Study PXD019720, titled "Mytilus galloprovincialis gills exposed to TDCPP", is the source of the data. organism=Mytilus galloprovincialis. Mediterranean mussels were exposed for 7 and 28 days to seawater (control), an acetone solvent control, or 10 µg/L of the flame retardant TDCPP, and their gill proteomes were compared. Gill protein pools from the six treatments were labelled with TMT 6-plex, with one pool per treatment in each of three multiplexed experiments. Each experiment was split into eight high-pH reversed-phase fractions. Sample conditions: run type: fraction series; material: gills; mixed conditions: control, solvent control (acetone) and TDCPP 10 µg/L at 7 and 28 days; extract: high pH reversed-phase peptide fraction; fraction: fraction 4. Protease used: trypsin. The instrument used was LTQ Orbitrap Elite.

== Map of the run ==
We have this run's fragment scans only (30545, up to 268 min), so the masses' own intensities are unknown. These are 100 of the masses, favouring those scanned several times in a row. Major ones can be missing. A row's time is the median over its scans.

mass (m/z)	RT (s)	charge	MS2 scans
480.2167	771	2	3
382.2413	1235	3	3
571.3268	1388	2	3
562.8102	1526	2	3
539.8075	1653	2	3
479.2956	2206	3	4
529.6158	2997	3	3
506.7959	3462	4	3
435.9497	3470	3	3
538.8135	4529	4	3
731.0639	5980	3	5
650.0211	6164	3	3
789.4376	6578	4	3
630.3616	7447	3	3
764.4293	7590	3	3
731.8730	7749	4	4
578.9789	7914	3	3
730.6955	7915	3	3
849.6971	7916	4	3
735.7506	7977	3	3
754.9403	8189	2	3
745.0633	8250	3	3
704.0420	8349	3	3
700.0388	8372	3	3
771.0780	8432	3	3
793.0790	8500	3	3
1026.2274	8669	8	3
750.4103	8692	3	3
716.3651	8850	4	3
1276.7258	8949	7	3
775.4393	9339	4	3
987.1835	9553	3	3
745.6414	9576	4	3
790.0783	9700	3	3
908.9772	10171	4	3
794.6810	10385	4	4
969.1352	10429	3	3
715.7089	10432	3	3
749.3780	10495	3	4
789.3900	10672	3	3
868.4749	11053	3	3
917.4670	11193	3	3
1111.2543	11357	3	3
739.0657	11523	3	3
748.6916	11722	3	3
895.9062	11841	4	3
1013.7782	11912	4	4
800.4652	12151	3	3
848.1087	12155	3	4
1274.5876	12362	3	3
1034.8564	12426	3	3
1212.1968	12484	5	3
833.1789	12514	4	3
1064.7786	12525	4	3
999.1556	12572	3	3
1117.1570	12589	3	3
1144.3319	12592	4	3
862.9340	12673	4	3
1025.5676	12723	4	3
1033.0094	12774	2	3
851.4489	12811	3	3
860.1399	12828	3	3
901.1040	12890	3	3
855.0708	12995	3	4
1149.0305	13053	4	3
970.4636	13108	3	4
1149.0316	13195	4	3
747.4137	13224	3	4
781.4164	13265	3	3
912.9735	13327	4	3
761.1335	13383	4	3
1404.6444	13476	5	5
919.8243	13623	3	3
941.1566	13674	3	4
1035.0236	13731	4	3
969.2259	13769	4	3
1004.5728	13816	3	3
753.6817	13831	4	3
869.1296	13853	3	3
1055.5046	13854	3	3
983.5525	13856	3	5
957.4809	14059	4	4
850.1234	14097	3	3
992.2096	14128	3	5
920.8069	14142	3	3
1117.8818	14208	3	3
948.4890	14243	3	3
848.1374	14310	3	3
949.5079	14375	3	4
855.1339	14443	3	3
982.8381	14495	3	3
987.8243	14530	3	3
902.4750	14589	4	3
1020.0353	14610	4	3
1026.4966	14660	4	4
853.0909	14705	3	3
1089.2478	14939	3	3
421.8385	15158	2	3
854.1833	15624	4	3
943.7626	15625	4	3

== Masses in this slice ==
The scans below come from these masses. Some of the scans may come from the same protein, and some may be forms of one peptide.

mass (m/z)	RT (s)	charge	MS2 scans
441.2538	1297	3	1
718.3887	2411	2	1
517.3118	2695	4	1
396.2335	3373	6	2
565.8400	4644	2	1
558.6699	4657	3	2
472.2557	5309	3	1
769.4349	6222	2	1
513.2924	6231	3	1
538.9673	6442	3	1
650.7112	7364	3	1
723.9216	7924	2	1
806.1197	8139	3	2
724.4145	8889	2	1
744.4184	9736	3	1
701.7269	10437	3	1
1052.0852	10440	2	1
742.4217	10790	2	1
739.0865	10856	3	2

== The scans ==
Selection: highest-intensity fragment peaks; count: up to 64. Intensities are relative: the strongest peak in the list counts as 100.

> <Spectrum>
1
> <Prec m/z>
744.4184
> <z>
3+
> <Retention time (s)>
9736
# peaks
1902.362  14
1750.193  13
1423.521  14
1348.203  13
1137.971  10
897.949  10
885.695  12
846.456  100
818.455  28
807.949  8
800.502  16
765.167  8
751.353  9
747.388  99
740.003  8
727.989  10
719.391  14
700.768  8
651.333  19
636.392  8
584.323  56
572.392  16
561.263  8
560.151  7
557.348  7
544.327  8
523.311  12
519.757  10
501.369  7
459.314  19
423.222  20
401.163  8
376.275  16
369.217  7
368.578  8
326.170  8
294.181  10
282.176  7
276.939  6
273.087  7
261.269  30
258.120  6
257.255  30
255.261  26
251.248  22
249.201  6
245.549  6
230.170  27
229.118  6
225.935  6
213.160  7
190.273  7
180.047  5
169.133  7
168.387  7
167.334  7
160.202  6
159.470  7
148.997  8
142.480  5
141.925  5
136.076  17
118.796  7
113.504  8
Potential peptides:
#1 [+229.1629]-GPAEYVPPVEVEVIM[+15.9949]K[+229.1629]	90%
From: Major vault protein (MGAL_10B062589, A0A8B6C847)
Assignments:
376.275	y1
523.311	y2
636.392	y3
584.323	b4
747.388	b5
846.456	b6
459.314	y2-CH4SO
800.502	y5-CH4SO
719.391	a5
818.455	a6
294.181	internal VPP
326.170	internal PVE
423.222	internal PPVE
651.333	internal PPVEVE
136.076	imm(Y)
230.170	intact tag

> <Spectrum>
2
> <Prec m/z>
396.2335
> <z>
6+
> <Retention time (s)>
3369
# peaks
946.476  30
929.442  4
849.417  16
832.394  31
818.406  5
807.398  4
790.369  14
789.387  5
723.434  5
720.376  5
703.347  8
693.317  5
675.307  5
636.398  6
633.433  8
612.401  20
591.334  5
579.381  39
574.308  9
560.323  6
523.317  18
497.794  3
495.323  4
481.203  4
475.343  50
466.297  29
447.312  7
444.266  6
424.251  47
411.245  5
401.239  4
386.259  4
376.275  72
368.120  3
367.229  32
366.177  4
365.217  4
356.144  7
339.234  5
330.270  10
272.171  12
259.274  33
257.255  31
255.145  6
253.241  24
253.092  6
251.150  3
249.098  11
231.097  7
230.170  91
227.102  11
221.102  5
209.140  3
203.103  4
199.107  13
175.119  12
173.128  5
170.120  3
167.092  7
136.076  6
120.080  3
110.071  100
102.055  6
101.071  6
Potential peptides:
#1 [+229.1629]-HVLHDDK[+229.1629]TEVQHVK[+229.1629]	99%
From: Winged helix-turn-helix domain-containing protein (MGAL_10B088903, A0A8B6G020)
Assignments:
376.275	y1
475.343	y2
612.401	y3
367.229	b1
466.297	b2
579.381	b3
723.434	y4-NH3
339.234	a1
366.177	internal LHD
368.120	internal HDD
481.203	internal LHDD
101.071	imm(Q)
102.055	imm(E)
110.071	imm(H)
230.170	intact tag

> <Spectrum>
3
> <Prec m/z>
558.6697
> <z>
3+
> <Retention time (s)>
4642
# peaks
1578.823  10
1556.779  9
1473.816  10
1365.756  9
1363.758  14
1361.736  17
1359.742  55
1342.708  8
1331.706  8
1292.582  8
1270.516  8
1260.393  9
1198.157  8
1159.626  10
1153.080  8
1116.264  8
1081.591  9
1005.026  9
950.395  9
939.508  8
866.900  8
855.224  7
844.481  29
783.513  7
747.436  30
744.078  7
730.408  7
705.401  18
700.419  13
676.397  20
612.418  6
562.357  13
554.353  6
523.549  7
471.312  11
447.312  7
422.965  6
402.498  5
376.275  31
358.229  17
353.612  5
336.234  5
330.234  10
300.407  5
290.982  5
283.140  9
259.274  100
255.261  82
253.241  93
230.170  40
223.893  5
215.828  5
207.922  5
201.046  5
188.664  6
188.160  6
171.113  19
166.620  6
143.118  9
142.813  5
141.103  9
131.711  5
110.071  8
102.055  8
Potential peptides:
#1 [+229.1629]-QLTQLREEAK[+229.1629]	90%
From: Guanine nucleotide-binding protein subunit gamma (MGAL_10B071212, A0A8B6FG57)
Assignments:
376.275	y1
447.312	y2
705.401	y4
358.229	b1
471.312	b2
700.419	b4
554.353	b3-H2O
330.234	a1
102.055	imm(E)
230.170	intact tag

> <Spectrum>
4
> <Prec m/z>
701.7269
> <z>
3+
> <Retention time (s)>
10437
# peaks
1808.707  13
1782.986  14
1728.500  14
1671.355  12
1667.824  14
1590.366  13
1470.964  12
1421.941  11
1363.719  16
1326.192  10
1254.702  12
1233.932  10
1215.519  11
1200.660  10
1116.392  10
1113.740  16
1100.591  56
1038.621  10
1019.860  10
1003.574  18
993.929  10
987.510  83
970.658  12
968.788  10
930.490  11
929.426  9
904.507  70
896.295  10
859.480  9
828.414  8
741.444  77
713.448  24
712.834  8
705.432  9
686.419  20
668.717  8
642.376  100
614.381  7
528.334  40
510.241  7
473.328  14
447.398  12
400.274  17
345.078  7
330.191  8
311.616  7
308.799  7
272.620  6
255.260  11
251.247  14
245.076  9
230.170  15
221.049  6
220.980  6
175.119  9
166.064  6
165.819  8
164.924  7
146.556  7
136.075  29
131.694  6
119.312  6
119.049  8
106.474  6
Potential peptides:
#1 [+229.1629]-GIQNVYVLGEDEGVILR	99%
From: Major vault protein (MGAL_10B062589, A0A8B6C847)
Assignments:
175.119	y1
686.419	y6
930.490	y8
987.510	y9
1100.591	y10
400.274	b2
528.334	b3
642.376	b4
741.444	b5
904.507	b6
1003.574	b7
614.381	a4
713.448	a5
245.076	internal ED
136.075	imm(Y)
230.170	intact tag

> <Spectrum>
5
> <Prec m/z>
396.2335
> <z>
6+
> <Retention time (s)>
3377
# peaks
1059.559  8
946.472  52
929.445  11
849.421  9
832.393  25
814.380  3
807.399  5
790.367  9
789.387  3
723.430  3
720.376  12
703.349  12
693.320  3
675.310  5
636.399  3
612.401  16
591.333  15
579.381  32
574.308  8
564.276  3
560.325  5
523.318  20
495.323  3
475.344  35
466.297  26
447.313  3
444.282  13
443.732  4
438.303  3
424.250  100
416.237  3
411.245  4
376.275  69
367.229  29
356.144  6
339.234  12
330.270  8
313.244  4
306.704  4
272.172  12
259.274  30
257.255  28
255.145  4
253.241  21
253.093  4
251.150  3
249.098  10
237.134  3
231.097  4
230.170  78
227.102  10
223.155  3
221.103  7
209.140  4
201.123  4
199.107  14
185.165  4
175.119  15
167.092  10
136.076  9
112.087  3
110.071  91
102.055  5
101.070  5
Same precursor as scan 2 and at about the same time. Recurring here: scan 2's b1, b2, b3, y1, y2 and y3.
Potential peptides:
#1 [+229.1629]-HVLHDDK[+229.1629]TEVQHVK[+229.1629]	99%
From: Winged helix-turn-helix domain-containing protein (MGAL_10B088903, A0A8B6G020)
Assignments:
376.275	y1
475.344	y2
612.401	y3
306.704	y3 2+
367.229	b1
466.297	b2
579.381	b3
416.237	b5 2+
723.430	y4-NH3
339.234	a1
438.303	a2
101.070	imm(Q)
102.055	imm(E)
110.071	imm(H)
230.170	intact tag

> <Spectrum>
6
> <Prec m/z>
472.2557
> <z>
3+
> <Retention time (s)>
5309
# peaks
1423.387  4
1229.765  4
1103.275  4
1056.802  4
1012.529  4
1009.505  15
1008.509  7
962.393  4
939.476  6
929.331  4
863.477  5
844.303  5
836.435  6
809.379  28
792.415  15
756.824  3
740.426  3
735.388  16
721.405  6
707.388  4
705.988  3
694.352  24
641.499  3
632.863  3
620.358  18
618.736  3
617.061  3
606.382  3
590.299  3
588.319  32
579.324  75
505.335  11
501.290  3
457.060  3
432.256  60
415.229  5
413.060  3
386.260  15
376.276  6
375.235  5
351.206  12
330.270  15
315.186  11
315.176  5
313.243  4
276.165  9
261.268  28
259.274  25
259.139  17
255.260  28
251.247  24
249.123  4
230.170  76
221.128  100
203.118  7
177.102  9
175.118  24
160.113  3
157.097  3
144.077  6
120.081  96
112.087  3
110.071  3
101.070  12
Potential peptides:
#1 TFK[+229.1629]DDFGVTR	99%
From: Major vault protein (MGAL_10B062589, A0A8B6C847)
Assignments:
175.118	y1
276.165	y2
375.235	y3
432.256	y4
579.324	y5
694.352	y6
809.379	y7
249.123	b2
606.382	b3
721.405	b4
836.435	b5
259.139	y2-NH3
415.229	y4-NH3
221.128	a2
157.097	internal GV
505.335	internal FK[+229.1629]
588.319	internal K[+229.1629]DD
620.358	internal FK[+229.1629]D
735.388	internal FK[+229.1629]DD
112.087	imm(R-NH3)
120.081	imm(F)
230.170	intact tag

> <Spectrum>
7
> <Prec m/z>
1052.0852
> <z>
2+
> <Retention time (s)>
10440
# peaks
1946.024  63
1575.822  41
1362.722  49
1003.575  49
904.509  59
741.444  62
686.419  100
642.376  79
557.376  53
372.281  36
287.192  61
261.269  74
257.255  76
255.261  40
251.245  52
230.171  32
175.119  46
Same neutral mass as scan 4, in a different charge state and at about the same time. Recurring here: scan 4's b4, b5, b6, b7, y1 and y6.
Potential peptides:
#1 [+229.1629]-GIQNVYVLGEDEGVILR	99%
From: Major vault protein (MGAL_10B062589, A0A8B6C847)
Assignments:
175.119	y1
557.376	y5
686.419	y6
1362.722	y12
1575.822	y14
287.192	b1
642.376	b4
741.444	b5
904.509	b6
1003.575	b7
372.281	a2
230.171	intact tag

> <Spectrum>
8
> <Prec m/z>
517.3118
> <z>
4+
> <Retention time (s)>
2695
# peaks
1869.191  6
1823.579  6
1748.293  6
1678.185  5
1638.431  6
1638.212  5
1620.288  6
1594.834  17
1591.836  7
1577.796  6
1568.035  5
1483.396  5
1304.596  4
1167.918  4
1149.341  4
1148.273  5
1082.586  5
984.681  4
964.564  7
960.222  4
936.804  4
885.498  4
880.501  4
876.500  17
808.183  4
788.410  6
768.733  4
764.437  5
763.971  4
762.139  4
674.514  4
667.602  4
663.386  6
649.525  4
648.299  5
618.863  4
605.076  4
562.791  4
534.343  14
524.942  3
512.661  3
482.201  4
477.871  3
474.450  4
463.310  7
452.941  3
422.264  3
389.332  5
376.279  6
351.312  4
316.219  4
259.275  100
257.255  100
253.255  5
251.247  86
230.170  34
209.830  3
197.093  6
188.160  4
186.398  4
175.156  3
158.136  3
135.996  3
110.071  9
Potential peptides:
#1 [+229.1629]-NK[+229.1629]EDK[+229.1629]TEASK[+229.1629]	90%
From: Major vault protein (MGAL_10B062589, A0A8B6C847)
Assignments:
376.279	y1
463.310	y2
534.343	y3
663.386	y4
764.437	y5
618.863	y7 2+
316.219	a1
230.170	intact tag

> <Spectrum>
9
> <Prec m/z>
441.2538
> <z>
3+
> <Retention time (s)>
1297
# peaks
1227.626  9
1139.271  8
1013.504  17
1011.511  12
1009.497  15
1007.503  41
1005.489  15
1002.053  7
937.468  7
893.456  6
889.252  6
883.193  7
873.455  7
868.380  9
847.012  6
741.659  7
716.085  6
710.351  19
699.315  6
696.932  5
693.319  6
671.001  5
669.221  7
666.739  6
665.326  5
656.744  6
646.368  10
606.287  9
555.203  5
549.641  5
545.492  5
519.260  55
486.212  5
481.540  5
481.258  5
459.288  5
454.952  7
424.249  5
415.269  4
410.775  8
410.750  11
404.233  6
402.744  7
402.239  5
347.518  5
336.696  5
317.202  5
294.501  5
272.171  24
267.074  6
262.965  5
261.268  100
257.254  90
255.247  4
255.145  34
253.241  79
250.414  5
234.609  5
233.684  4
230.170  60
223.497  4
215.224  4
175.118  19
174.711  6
Potential peptides:
#1 [+229.1629]-SSDSSK[+229.1629]PR	99%
From: Major vault protein (MGAL_10B062589, A0A8B6C847)
Assignments:
175.118	y1
272.171	y2
317.202	b1
404.233	b2
519.260	b3
606.287	b4
693.319	b5
255.145	y2-NH3
665.326	a5
230.170	intact tag

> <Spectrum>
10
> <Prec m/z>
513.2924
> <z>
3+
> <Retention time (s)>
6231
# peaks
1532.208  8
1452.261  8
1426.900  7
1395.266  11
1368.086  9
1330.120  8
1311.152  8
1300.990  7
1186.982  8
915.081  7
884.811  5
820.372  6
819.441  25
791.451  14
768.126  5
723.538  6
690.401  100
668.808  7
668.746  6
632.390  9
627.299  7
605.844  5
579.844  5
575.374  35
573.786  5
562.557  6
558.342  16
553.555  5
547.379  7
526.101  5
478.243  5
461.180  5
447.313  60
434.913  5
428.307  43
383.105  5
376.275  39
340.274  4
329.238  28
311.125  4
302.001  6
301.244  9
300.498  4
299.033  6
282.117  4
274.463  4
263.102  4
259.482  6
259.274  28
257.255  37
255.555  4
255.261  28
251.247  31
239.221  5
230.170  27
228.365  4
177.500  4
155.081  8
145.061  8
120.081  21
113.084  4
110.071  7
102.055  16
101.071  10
Potential peptides:
#1 [+229.1629]-VVFDESGQAK[+229.1629]	99%
From: Major vault protein (MGAL_10B062589, A0A8B6C847)
Assignments:
376.275	y1
447.313	y2
632.390	y4
329.238	b1
428.307	b2
575.374	b3
690.401	b4
819.441	b5
558.342	y3-NH3
301.244	a1
547.379	a3
791.451	a5
145.061	internal SG
263.102	internal FD
101.071	imm(Q)
102.055	imm(E)
120.081	imm(F)
230.170	intact tag

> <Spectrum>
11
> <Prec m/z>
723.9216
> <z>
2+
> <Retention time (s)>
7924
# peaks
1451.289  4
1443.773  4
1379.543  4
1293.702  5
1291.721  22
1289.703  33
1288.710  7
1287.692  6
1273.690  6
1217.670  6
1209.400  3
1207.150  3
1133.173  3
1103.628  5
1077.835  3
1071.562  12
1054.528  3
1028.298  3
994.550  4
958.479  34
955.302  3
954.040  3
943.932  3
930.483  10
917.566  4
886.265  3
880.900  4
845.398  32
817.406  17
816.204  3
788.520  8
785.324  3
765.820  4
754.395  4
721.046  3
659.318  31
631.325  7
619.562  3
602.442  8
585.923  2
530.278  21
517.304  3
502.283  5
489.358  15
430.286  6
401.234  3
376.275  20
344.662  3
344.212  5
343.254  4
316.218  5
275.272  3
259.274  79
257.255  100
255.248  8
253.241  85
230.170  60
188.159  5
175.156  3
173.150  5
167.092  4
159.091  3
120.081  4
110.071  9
Potential peptides:
#1 [+229.1629]-NGEEWLIK[+229.1629]	99%
From: Major vault protein (MGAL_10B062589, A0A8B6C847)
Assignments:
376.275	y1
489.358	y2
602.442	y3
788.520	y4
917.566	y5
1103.628	y7
344.212	b1
401.234	b2
530.278	b3
659.318	b4
845.398	b5
958.479	b6
1071.562	b7
316.218	a1
502.283	a3
631.325	a4
817.406	a5
930.483	a6
159.091	imm(W)
230.170	intact tag

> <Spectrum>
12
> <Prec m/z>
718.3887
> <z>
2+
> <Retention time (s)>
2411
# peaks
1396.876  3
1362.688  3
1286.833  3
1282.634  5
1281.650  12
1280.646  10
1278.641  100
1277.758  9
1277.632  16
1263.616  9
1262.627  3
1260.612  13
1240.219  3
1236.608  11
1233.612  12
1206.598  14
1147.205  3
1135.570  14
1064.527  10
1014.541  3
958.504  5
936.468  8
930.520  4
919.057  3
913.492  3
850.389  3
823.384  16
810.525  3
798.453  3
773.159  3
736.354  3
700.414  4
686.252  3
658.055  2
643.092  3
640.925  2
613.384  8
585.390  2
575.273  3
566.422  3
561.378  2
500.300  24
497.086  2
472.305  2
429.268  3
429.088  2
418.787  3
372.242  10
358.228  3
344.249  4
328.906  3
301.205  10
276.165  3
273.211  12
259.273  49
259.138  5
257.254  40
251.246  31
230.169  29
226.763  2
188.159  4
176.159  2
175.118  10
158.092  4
Potential peptides:
#1 [+229.1629]-AAQISSGNTTTR	99%
From: Winged helix-turn-helix domain-containing protein (MGAL_10B088903, A0A8B6G020)
Assignments:
175.118	y1
276.165	y2
736.354	y7
823.384	y8
936.468	y9
1064.527	y10
1135.570	y11
301.205	b1
372.242	b2
500.300	b3
613.384	b4
700.414	b5
958.504	b8
158.092	y1-NH3
259.138	y2-NH3
575.273	y5-NH3
273.211	a1
344.249	a2
472.305	a3
585.390	a4
930.520	a8
230.169	intact tag

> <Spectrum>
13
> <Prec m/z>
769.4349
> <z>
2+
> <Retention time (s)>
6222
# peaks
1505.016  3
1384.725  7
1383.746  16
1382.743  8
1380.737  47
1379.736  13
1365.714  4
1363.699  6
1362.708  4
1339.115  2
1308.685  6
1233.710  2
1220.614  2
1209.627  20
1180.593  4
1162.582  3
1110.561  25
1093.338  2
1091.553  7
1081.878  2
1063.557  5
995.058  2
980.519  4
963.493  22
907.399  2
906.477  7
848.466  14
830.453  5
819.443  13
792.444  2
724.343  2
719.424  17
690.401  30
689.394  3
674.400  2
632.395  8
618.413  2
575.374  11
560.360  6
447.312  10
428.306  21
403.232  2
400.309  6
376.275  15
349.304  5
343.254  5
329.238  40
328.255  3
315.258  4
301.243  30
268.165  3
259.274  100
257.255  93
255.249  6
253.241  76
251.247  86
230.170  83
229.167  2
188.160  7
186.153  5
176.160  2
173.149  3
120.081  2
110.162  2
Same neutral mass as scan 10, in a different charge state and at about the same time. Shared peaks include that scan's b1, b2, b3, b4, b5, y1, y2 and y4.
Potential peptides:
#1 [+229.1629]-VVFDESGQAK[+229.1629]	99%
From: Major vault protein (MGAL_10B062589, A0A8B6C847)
Assignments:
376.275	y1
447.312	y2
632.395	y4
719.424	y5
848.466	y6
1110.561	y8
1209.627	y9
329.238	b1
428.306	b2
575.374	b3
690.401	b4
819.443	b5
906.477	b6
963.493	b7
1091.553	b8
1162.582	b9
830.453	y6-H2O
301.243	a1
400.309	a2
1063.557	a8
120.081	imm(F)
230.170	intact tag

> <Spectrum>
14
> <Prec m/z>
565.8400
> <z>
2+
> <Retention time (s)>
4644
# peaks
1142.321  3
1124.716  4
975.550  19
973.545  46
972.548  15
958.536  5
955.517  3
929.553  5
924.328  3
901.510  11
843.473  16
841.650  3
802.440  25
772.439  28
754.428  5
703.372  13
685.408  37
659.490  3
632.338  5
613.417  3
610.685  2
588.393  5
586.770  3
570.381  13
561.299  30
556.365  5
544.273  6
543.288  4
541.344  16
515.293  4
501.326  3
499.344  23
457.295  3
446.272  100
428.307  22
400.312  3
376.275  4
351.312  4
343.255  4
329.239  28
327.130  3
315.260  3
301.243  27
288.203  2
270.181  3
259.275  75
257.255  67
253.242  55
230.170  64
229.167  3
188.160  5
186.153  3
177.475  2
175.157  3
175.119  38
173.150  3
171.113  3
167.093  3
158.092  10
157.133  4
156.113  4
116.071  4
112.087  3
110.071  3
Potential peptides:
#1 [+229.1629]-VVAAN[+0.9840]SALR	99%
From: Major vault protein (MGAL_10B062589, A0A8B6C847)
Assignments:
175.119	y1
288.203	y2
446.272	y4
561.299	y5
632.338	y6
703.372	y7
802.440	y8
329.239	b1
428.307	b2
499.344	b3
570.381	b4
685.408	b5
772.439	b6
843.473	b7
158.092	y1-NH3
543.288	y5-H2O
544.273	y5-NH3
754.428	b6-H2O
301.243	a1
400.312	a2
171.113	internal VA
112.087	imm(R-NH3)
230.170	intact tag

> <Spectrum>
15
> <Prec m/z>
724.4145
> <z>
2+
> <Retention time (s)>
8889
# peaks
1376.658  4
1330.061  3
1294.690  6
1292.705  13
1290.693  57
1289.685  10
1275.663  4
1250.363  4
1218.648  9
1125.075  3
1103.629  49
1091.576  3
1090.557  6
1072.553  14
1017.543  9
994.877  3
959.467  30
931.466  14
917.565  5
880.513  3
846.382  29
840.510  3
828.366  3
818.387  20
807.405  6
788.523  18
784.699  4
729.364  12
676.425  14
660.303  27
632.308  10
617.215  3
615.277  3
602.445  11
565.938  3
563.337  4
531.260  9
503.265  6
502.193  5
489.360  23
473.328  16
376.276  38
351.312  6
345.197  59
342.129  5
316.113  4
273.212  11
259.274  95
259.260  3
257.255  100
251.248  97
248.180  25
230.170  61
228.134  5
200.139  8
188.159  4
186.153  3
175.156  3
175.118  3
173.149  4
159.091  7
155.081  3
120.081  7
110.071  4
Compared with scan 11, this peptide measures about 0.99 Da heavier. Shared peaks include that scan's y1, y2, y3, y4, y5 and y7. Shifted by that mass: that scan's b1 to 345.197, b3 to 531.260, b4 to 660.303, b5 to 846.382, b6 to 959.467.
Potential peptides:
#1 [+229.1629]-N[+0.9840]GEEWLIK[+229.1629]	99%
From: Major vault protein (MGAL_10B062589, A0A8B6C847)
Assignments:
376.276	y1
489.360	y2
602.445	y3
788.523	y4
917.565	y5
1103.629	y7
345.197	b1
531.260	b3
660.303	b4
846.382	b5
959.467	b6
1072.553	b7
828.366	b5-H2O
503.265	a3
632.308	a4
818.387	a5
931.466	a6
316.113	internal GEE
502.193	internal GEEW
159.091	imm(W)
230.170	intact tag

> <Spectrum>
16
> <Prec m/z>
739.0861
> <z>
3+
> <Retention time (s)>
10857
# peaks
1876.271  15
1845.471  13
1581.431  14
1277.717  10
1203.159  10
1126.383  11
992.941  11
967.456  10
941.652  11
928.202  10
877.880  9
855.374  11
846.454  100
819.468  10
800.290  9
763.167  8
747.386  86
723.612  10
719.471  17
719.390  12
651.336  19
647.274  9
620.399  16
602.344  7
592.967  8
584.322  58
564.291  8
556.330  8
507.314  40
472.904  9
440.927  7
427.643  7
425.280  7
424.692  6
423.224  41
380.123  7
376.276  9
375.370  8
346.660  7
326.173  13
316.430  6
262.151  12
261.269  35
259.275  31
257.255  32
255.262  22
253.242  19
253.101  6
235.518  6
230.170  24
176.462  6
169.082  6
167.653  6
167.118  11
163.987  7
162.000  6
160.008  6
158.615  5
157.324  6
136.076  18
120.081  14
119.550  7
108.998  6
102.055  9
Against scan 1, this peptide measures about 16.00 Da lighter. Shared peaks include that scan's b4, b5, b6 and y1. Shifted by that mass: scan 1's y2 to 507.314, y3 to 620.399.
Potential peptides:
#1 [+229.1629]-GPAEYVPPVEVEVIMK[+229.1629]	90%
From: Major vault protein (MGAL_10B062589, A0A8B6C847)
Assignments:
376.276	y1
507.314	y2
620.399	y3
719.471	y4
584.322	b4
747.386	b5
846.454	b6
556.330	a4
719.390	a5
326.173	internal PVE
423.224	internal PPVE
651.336	internal PPVEVE
102.055	imm(E)
136.076	imm(Y)
230.170	intact tag

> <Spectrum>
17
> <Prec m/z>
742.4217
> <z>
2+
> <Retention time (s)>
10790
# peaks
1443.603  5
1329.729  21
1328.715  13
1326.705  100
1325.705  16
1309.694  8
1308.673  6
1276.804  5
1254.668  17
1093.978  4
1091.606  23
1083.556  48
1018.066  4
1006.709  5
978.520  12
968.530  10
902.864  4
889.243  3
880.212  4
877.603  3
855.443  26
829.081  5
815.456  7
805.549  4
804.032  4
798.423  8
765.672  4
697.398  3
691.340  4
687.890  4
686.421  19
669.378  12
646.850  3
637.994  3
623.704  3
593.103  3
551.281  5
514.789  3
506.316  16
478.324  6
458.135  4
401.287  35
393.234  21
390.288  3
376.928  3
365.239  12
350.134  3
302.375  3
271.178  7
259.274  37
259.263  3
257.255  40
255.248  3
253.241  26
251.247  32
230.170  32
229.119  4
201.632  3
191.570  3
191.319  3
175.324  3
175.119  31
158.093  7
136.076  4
Potential peptides:
#1 [+229.1629]-YIYEGLDLLR	99%
From: Winged helix-turn-helix domain-containing protein (MGAL_10B088903, A0A8B6G020)
Assignments:
175.119	y1
401.287	y3
686.421	y6
815.456	y7
978.520	y8
1091.606	y9
393.234	b1
506.316	b2
669.378	b3
798.423	b4
855.443	b5
968.530	b6
1083.556	b7
158.093	y1-NH3
271.178	y2-NH3
365.239	a1
478.324	a2
350.134	internal YEG
136.076	imm(Y)
230.170	intact tag

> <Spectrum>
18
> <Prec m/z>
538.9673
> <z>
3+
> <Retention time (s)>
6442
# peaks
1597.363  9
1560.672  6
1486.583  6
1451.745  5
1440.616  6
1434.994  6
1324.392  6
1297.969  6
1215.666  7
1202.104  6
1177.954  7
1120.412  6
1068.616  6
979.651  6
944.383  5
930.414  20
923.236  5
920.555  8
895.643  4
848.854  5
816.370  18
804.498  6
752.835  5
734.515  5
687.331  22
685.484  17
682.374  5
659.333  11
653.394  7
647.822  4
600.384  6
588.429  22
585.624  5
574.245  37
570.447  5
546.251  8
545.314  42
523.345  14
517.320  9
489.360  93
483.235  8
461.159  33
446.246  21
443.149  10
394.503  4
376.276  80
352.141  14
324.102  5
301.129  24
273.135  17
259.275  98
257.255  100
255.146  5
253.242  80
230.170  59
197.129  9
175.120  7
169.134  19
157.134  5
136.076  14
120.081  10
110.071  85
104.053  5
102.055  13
Potential peptides:
#1 HYC[+57.0215]IIENPVLK[+229.1629]	99%
From: Major vault protein (MGAL_10B062589, A0A8B6C847)
Assignments:
376.276	y1
489.360	y2
588.429	y3
685.484	y4
301.129	b2
461.159	b3
574.245	b4
687.331	b5
816.370	b6
930.414	b7
443.149	b3-H2O
273.135	a2
546.251	a4
659.333	a5
169.134	internal PV-CO
197.129	internal PV
324.102	internal YC[+57.0215]
102.055	imm(E)
110.071	imm(H)
136.076	imm(Y)
230.170	intact tag

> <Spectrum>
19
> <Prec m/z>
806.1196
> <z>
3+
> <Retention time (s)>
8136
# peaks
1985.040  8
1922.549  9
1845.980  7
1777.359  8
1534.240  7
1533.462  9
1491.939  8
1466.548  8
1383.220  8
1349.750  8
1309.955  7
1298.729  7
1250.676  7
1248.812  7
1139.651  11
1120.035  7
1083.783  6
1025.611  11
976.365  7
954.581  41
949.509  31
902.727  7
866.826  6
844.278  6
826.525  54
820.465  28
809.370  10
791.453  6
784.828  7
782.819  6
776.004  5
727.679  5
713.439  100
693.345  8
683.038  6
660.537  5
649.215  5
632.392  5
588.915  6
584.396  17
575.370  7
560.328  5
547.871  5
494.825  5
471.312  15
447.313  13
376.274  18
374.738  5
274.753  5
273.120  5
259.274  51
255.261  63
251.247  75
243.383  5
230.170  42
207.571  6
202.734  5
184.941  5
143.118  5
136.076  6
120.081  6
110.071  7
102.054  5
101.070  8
Potential peptides:
#1 [+229.1629]-QLLELQANSAAVESTGQAK[+229.1629]	99%
From: Major vault protein (MGAL_10B062589, A0A8B6C847)
Assignments:
376.274	y1
447.313	y2
575.370	y3
632.392	y4
820.465	y6
949.509	y7
471.312	b2
584.396	b3
713.439	b4
826.525	b5
954.581	b6
1025.611	b7
1139.651	b8
273.120	internal ANS
101.070	imm(Q)
102.054	imm(E)
230.170	intact tag

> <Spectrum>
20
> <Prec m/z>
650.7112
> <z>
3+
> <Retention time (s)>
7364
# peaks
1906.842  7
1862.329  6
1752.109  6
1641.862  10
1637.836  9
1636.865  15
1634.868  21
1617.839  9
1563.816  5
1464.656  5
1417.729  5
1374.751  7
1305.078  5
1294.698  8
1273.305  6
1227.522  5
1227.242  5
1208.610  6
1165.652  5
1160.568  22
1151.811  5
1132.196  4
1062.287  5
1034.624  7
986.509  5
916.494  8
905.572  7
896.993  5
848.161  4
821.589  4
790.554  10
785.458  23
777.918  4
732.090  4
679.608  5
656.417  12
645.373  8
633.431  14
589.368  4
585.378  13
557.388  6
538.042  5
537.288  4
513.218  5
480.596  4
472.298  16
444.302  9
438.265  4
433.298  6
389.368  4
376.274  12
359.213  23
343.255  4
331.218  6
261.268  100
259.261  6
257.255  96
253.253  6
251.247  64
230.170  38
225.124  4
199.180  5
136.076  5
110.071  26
Potential peptides:
#1 [+229.1629]-ELIAEMEDGK[+229.1629]K[+229.1629]	99%
From: Winged helix-turn-helix domain-containing protein (MGAL_10B088903, A0A8B6G020)
Assignments:
376.274	y1
790.554	y3
905.572	y4
1034.624	y5
1165.652	y6
1294.698	y7
359.213	b1
472.298	b2
585.378	b3
656.417	b4
785.458	b5
916.494	b6
1160.568	b8
331.218	a1
444.302	a2
557.388	a3
230.170	intact tag

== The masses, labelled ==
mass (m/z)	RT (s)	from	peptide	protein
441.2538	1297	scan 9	[+229.1629]-SSDSSK[+229.1629]PR	Major vault protein (A0A8B6C847)
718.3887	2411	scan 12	[+229.1629]-AAQISSGNTTTR	Winged helix-turn-helix domain-containing protein (A0A8B6G020)
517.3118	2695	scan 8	[+229.1629]-NK[+229.1629]EDK[+229.1629]TEASK[+229.1629]	Major vault protein (A0A8B6C847)
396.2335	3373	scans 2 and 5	[+229.1629]-HVLHDDK[+229.1629]TEVQHVK[+229.1629]	Winged helix-turn-helix domain-containing protein (A0A8B6G020)
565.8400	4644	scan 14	[+229.1629]-VVAAN[+0.9840]SALR	Major vault protein (A0A8B6C847)
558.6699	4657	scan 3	[+229.1629]-QLTQLREEAK[+229.1629]	Guanine nucleotide-binding protein subunit gamma (A0A8B6FG57)
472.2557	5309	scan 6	TFK[+229.1629]DDFGVTR	Major vault protein (A0A8B6C847)
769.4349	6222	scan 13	[+229.1629]-VVFDESGQAK[+229.1629]	Major vault protein (A0A8B6C847)
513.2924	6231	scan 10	[+229.1629]-VVFDESGQAK[+229.1629]	Major vault protein (A0A8B6C847)
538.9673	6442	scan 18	HYC[+57.0215]IIENPVLK[+229.1629]	Major vault protein (A0A8B6C847)
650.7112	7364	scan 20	[+229.1629]-ELIAEMEDGK[+229.1629]K[+229.1629]	Winged helix-turn-helix domain-containing protein (A0A8B6G020)
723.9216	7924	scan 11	[+229.1629]-NGEEWLIK[+229.1629]	Major vault protein (A0A8B6C847)
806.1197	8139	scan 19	[+229.1629]-QLLELQANSAAVESTGQAK[+229.1629]	Major vault protein (A0A8B6C847)
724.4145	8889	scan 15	[+229.1629]-N[+0.9840]GEEWLIK[+229.1629]	Major vault protein (A0A8B6C847)
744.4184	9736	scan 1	[+229.1629]-GPAEYVPPVEVEVIM[+15.9949]K[+229.1629]	Major vault protein (A0A8B6C847)
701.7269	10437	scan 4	[+229.1629]-GIQNVYVLGEDEGVILR	Major vault protein (A0A8B6C847)
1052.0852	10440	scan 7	[+229.1629]-GIQNVYVLGEDEGVILR	Major vault protein (A0A8B6C847)
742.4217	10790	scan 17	[+229.1629]-YIYEGLDLLR	Winged helix-turn-helix domain-containing protein (A0A8B6G020)
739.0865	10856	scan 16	[+229.1629]-GPAEYVPPVEVEVIMK[+229.1629]	Major vault protein (A0A8B6C847)

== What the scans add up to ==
- Scans 1, 4, 6, 7, 8, 9, 10, 11, 13, 14, 15, 16, 18 and 19: 10 peptides of Major vault protein (MGAL_10B062589, A0A8B6C847). These scans cover residues 62-72, 78-87, 119-127, 239-248, 250-257, 324-340, 364-379, 446-453, 552-561 and 696-714 of its 858 residues.
- Scans 2, 5, 12, 17 and 20: 4 peptides of Winged helix-turn-helix domain-containing protein (MGAL_10B088903, A0A8B6G020). These scans cover residues 99-109, 113-126, 197-208 and 306-315 of its 459 residues.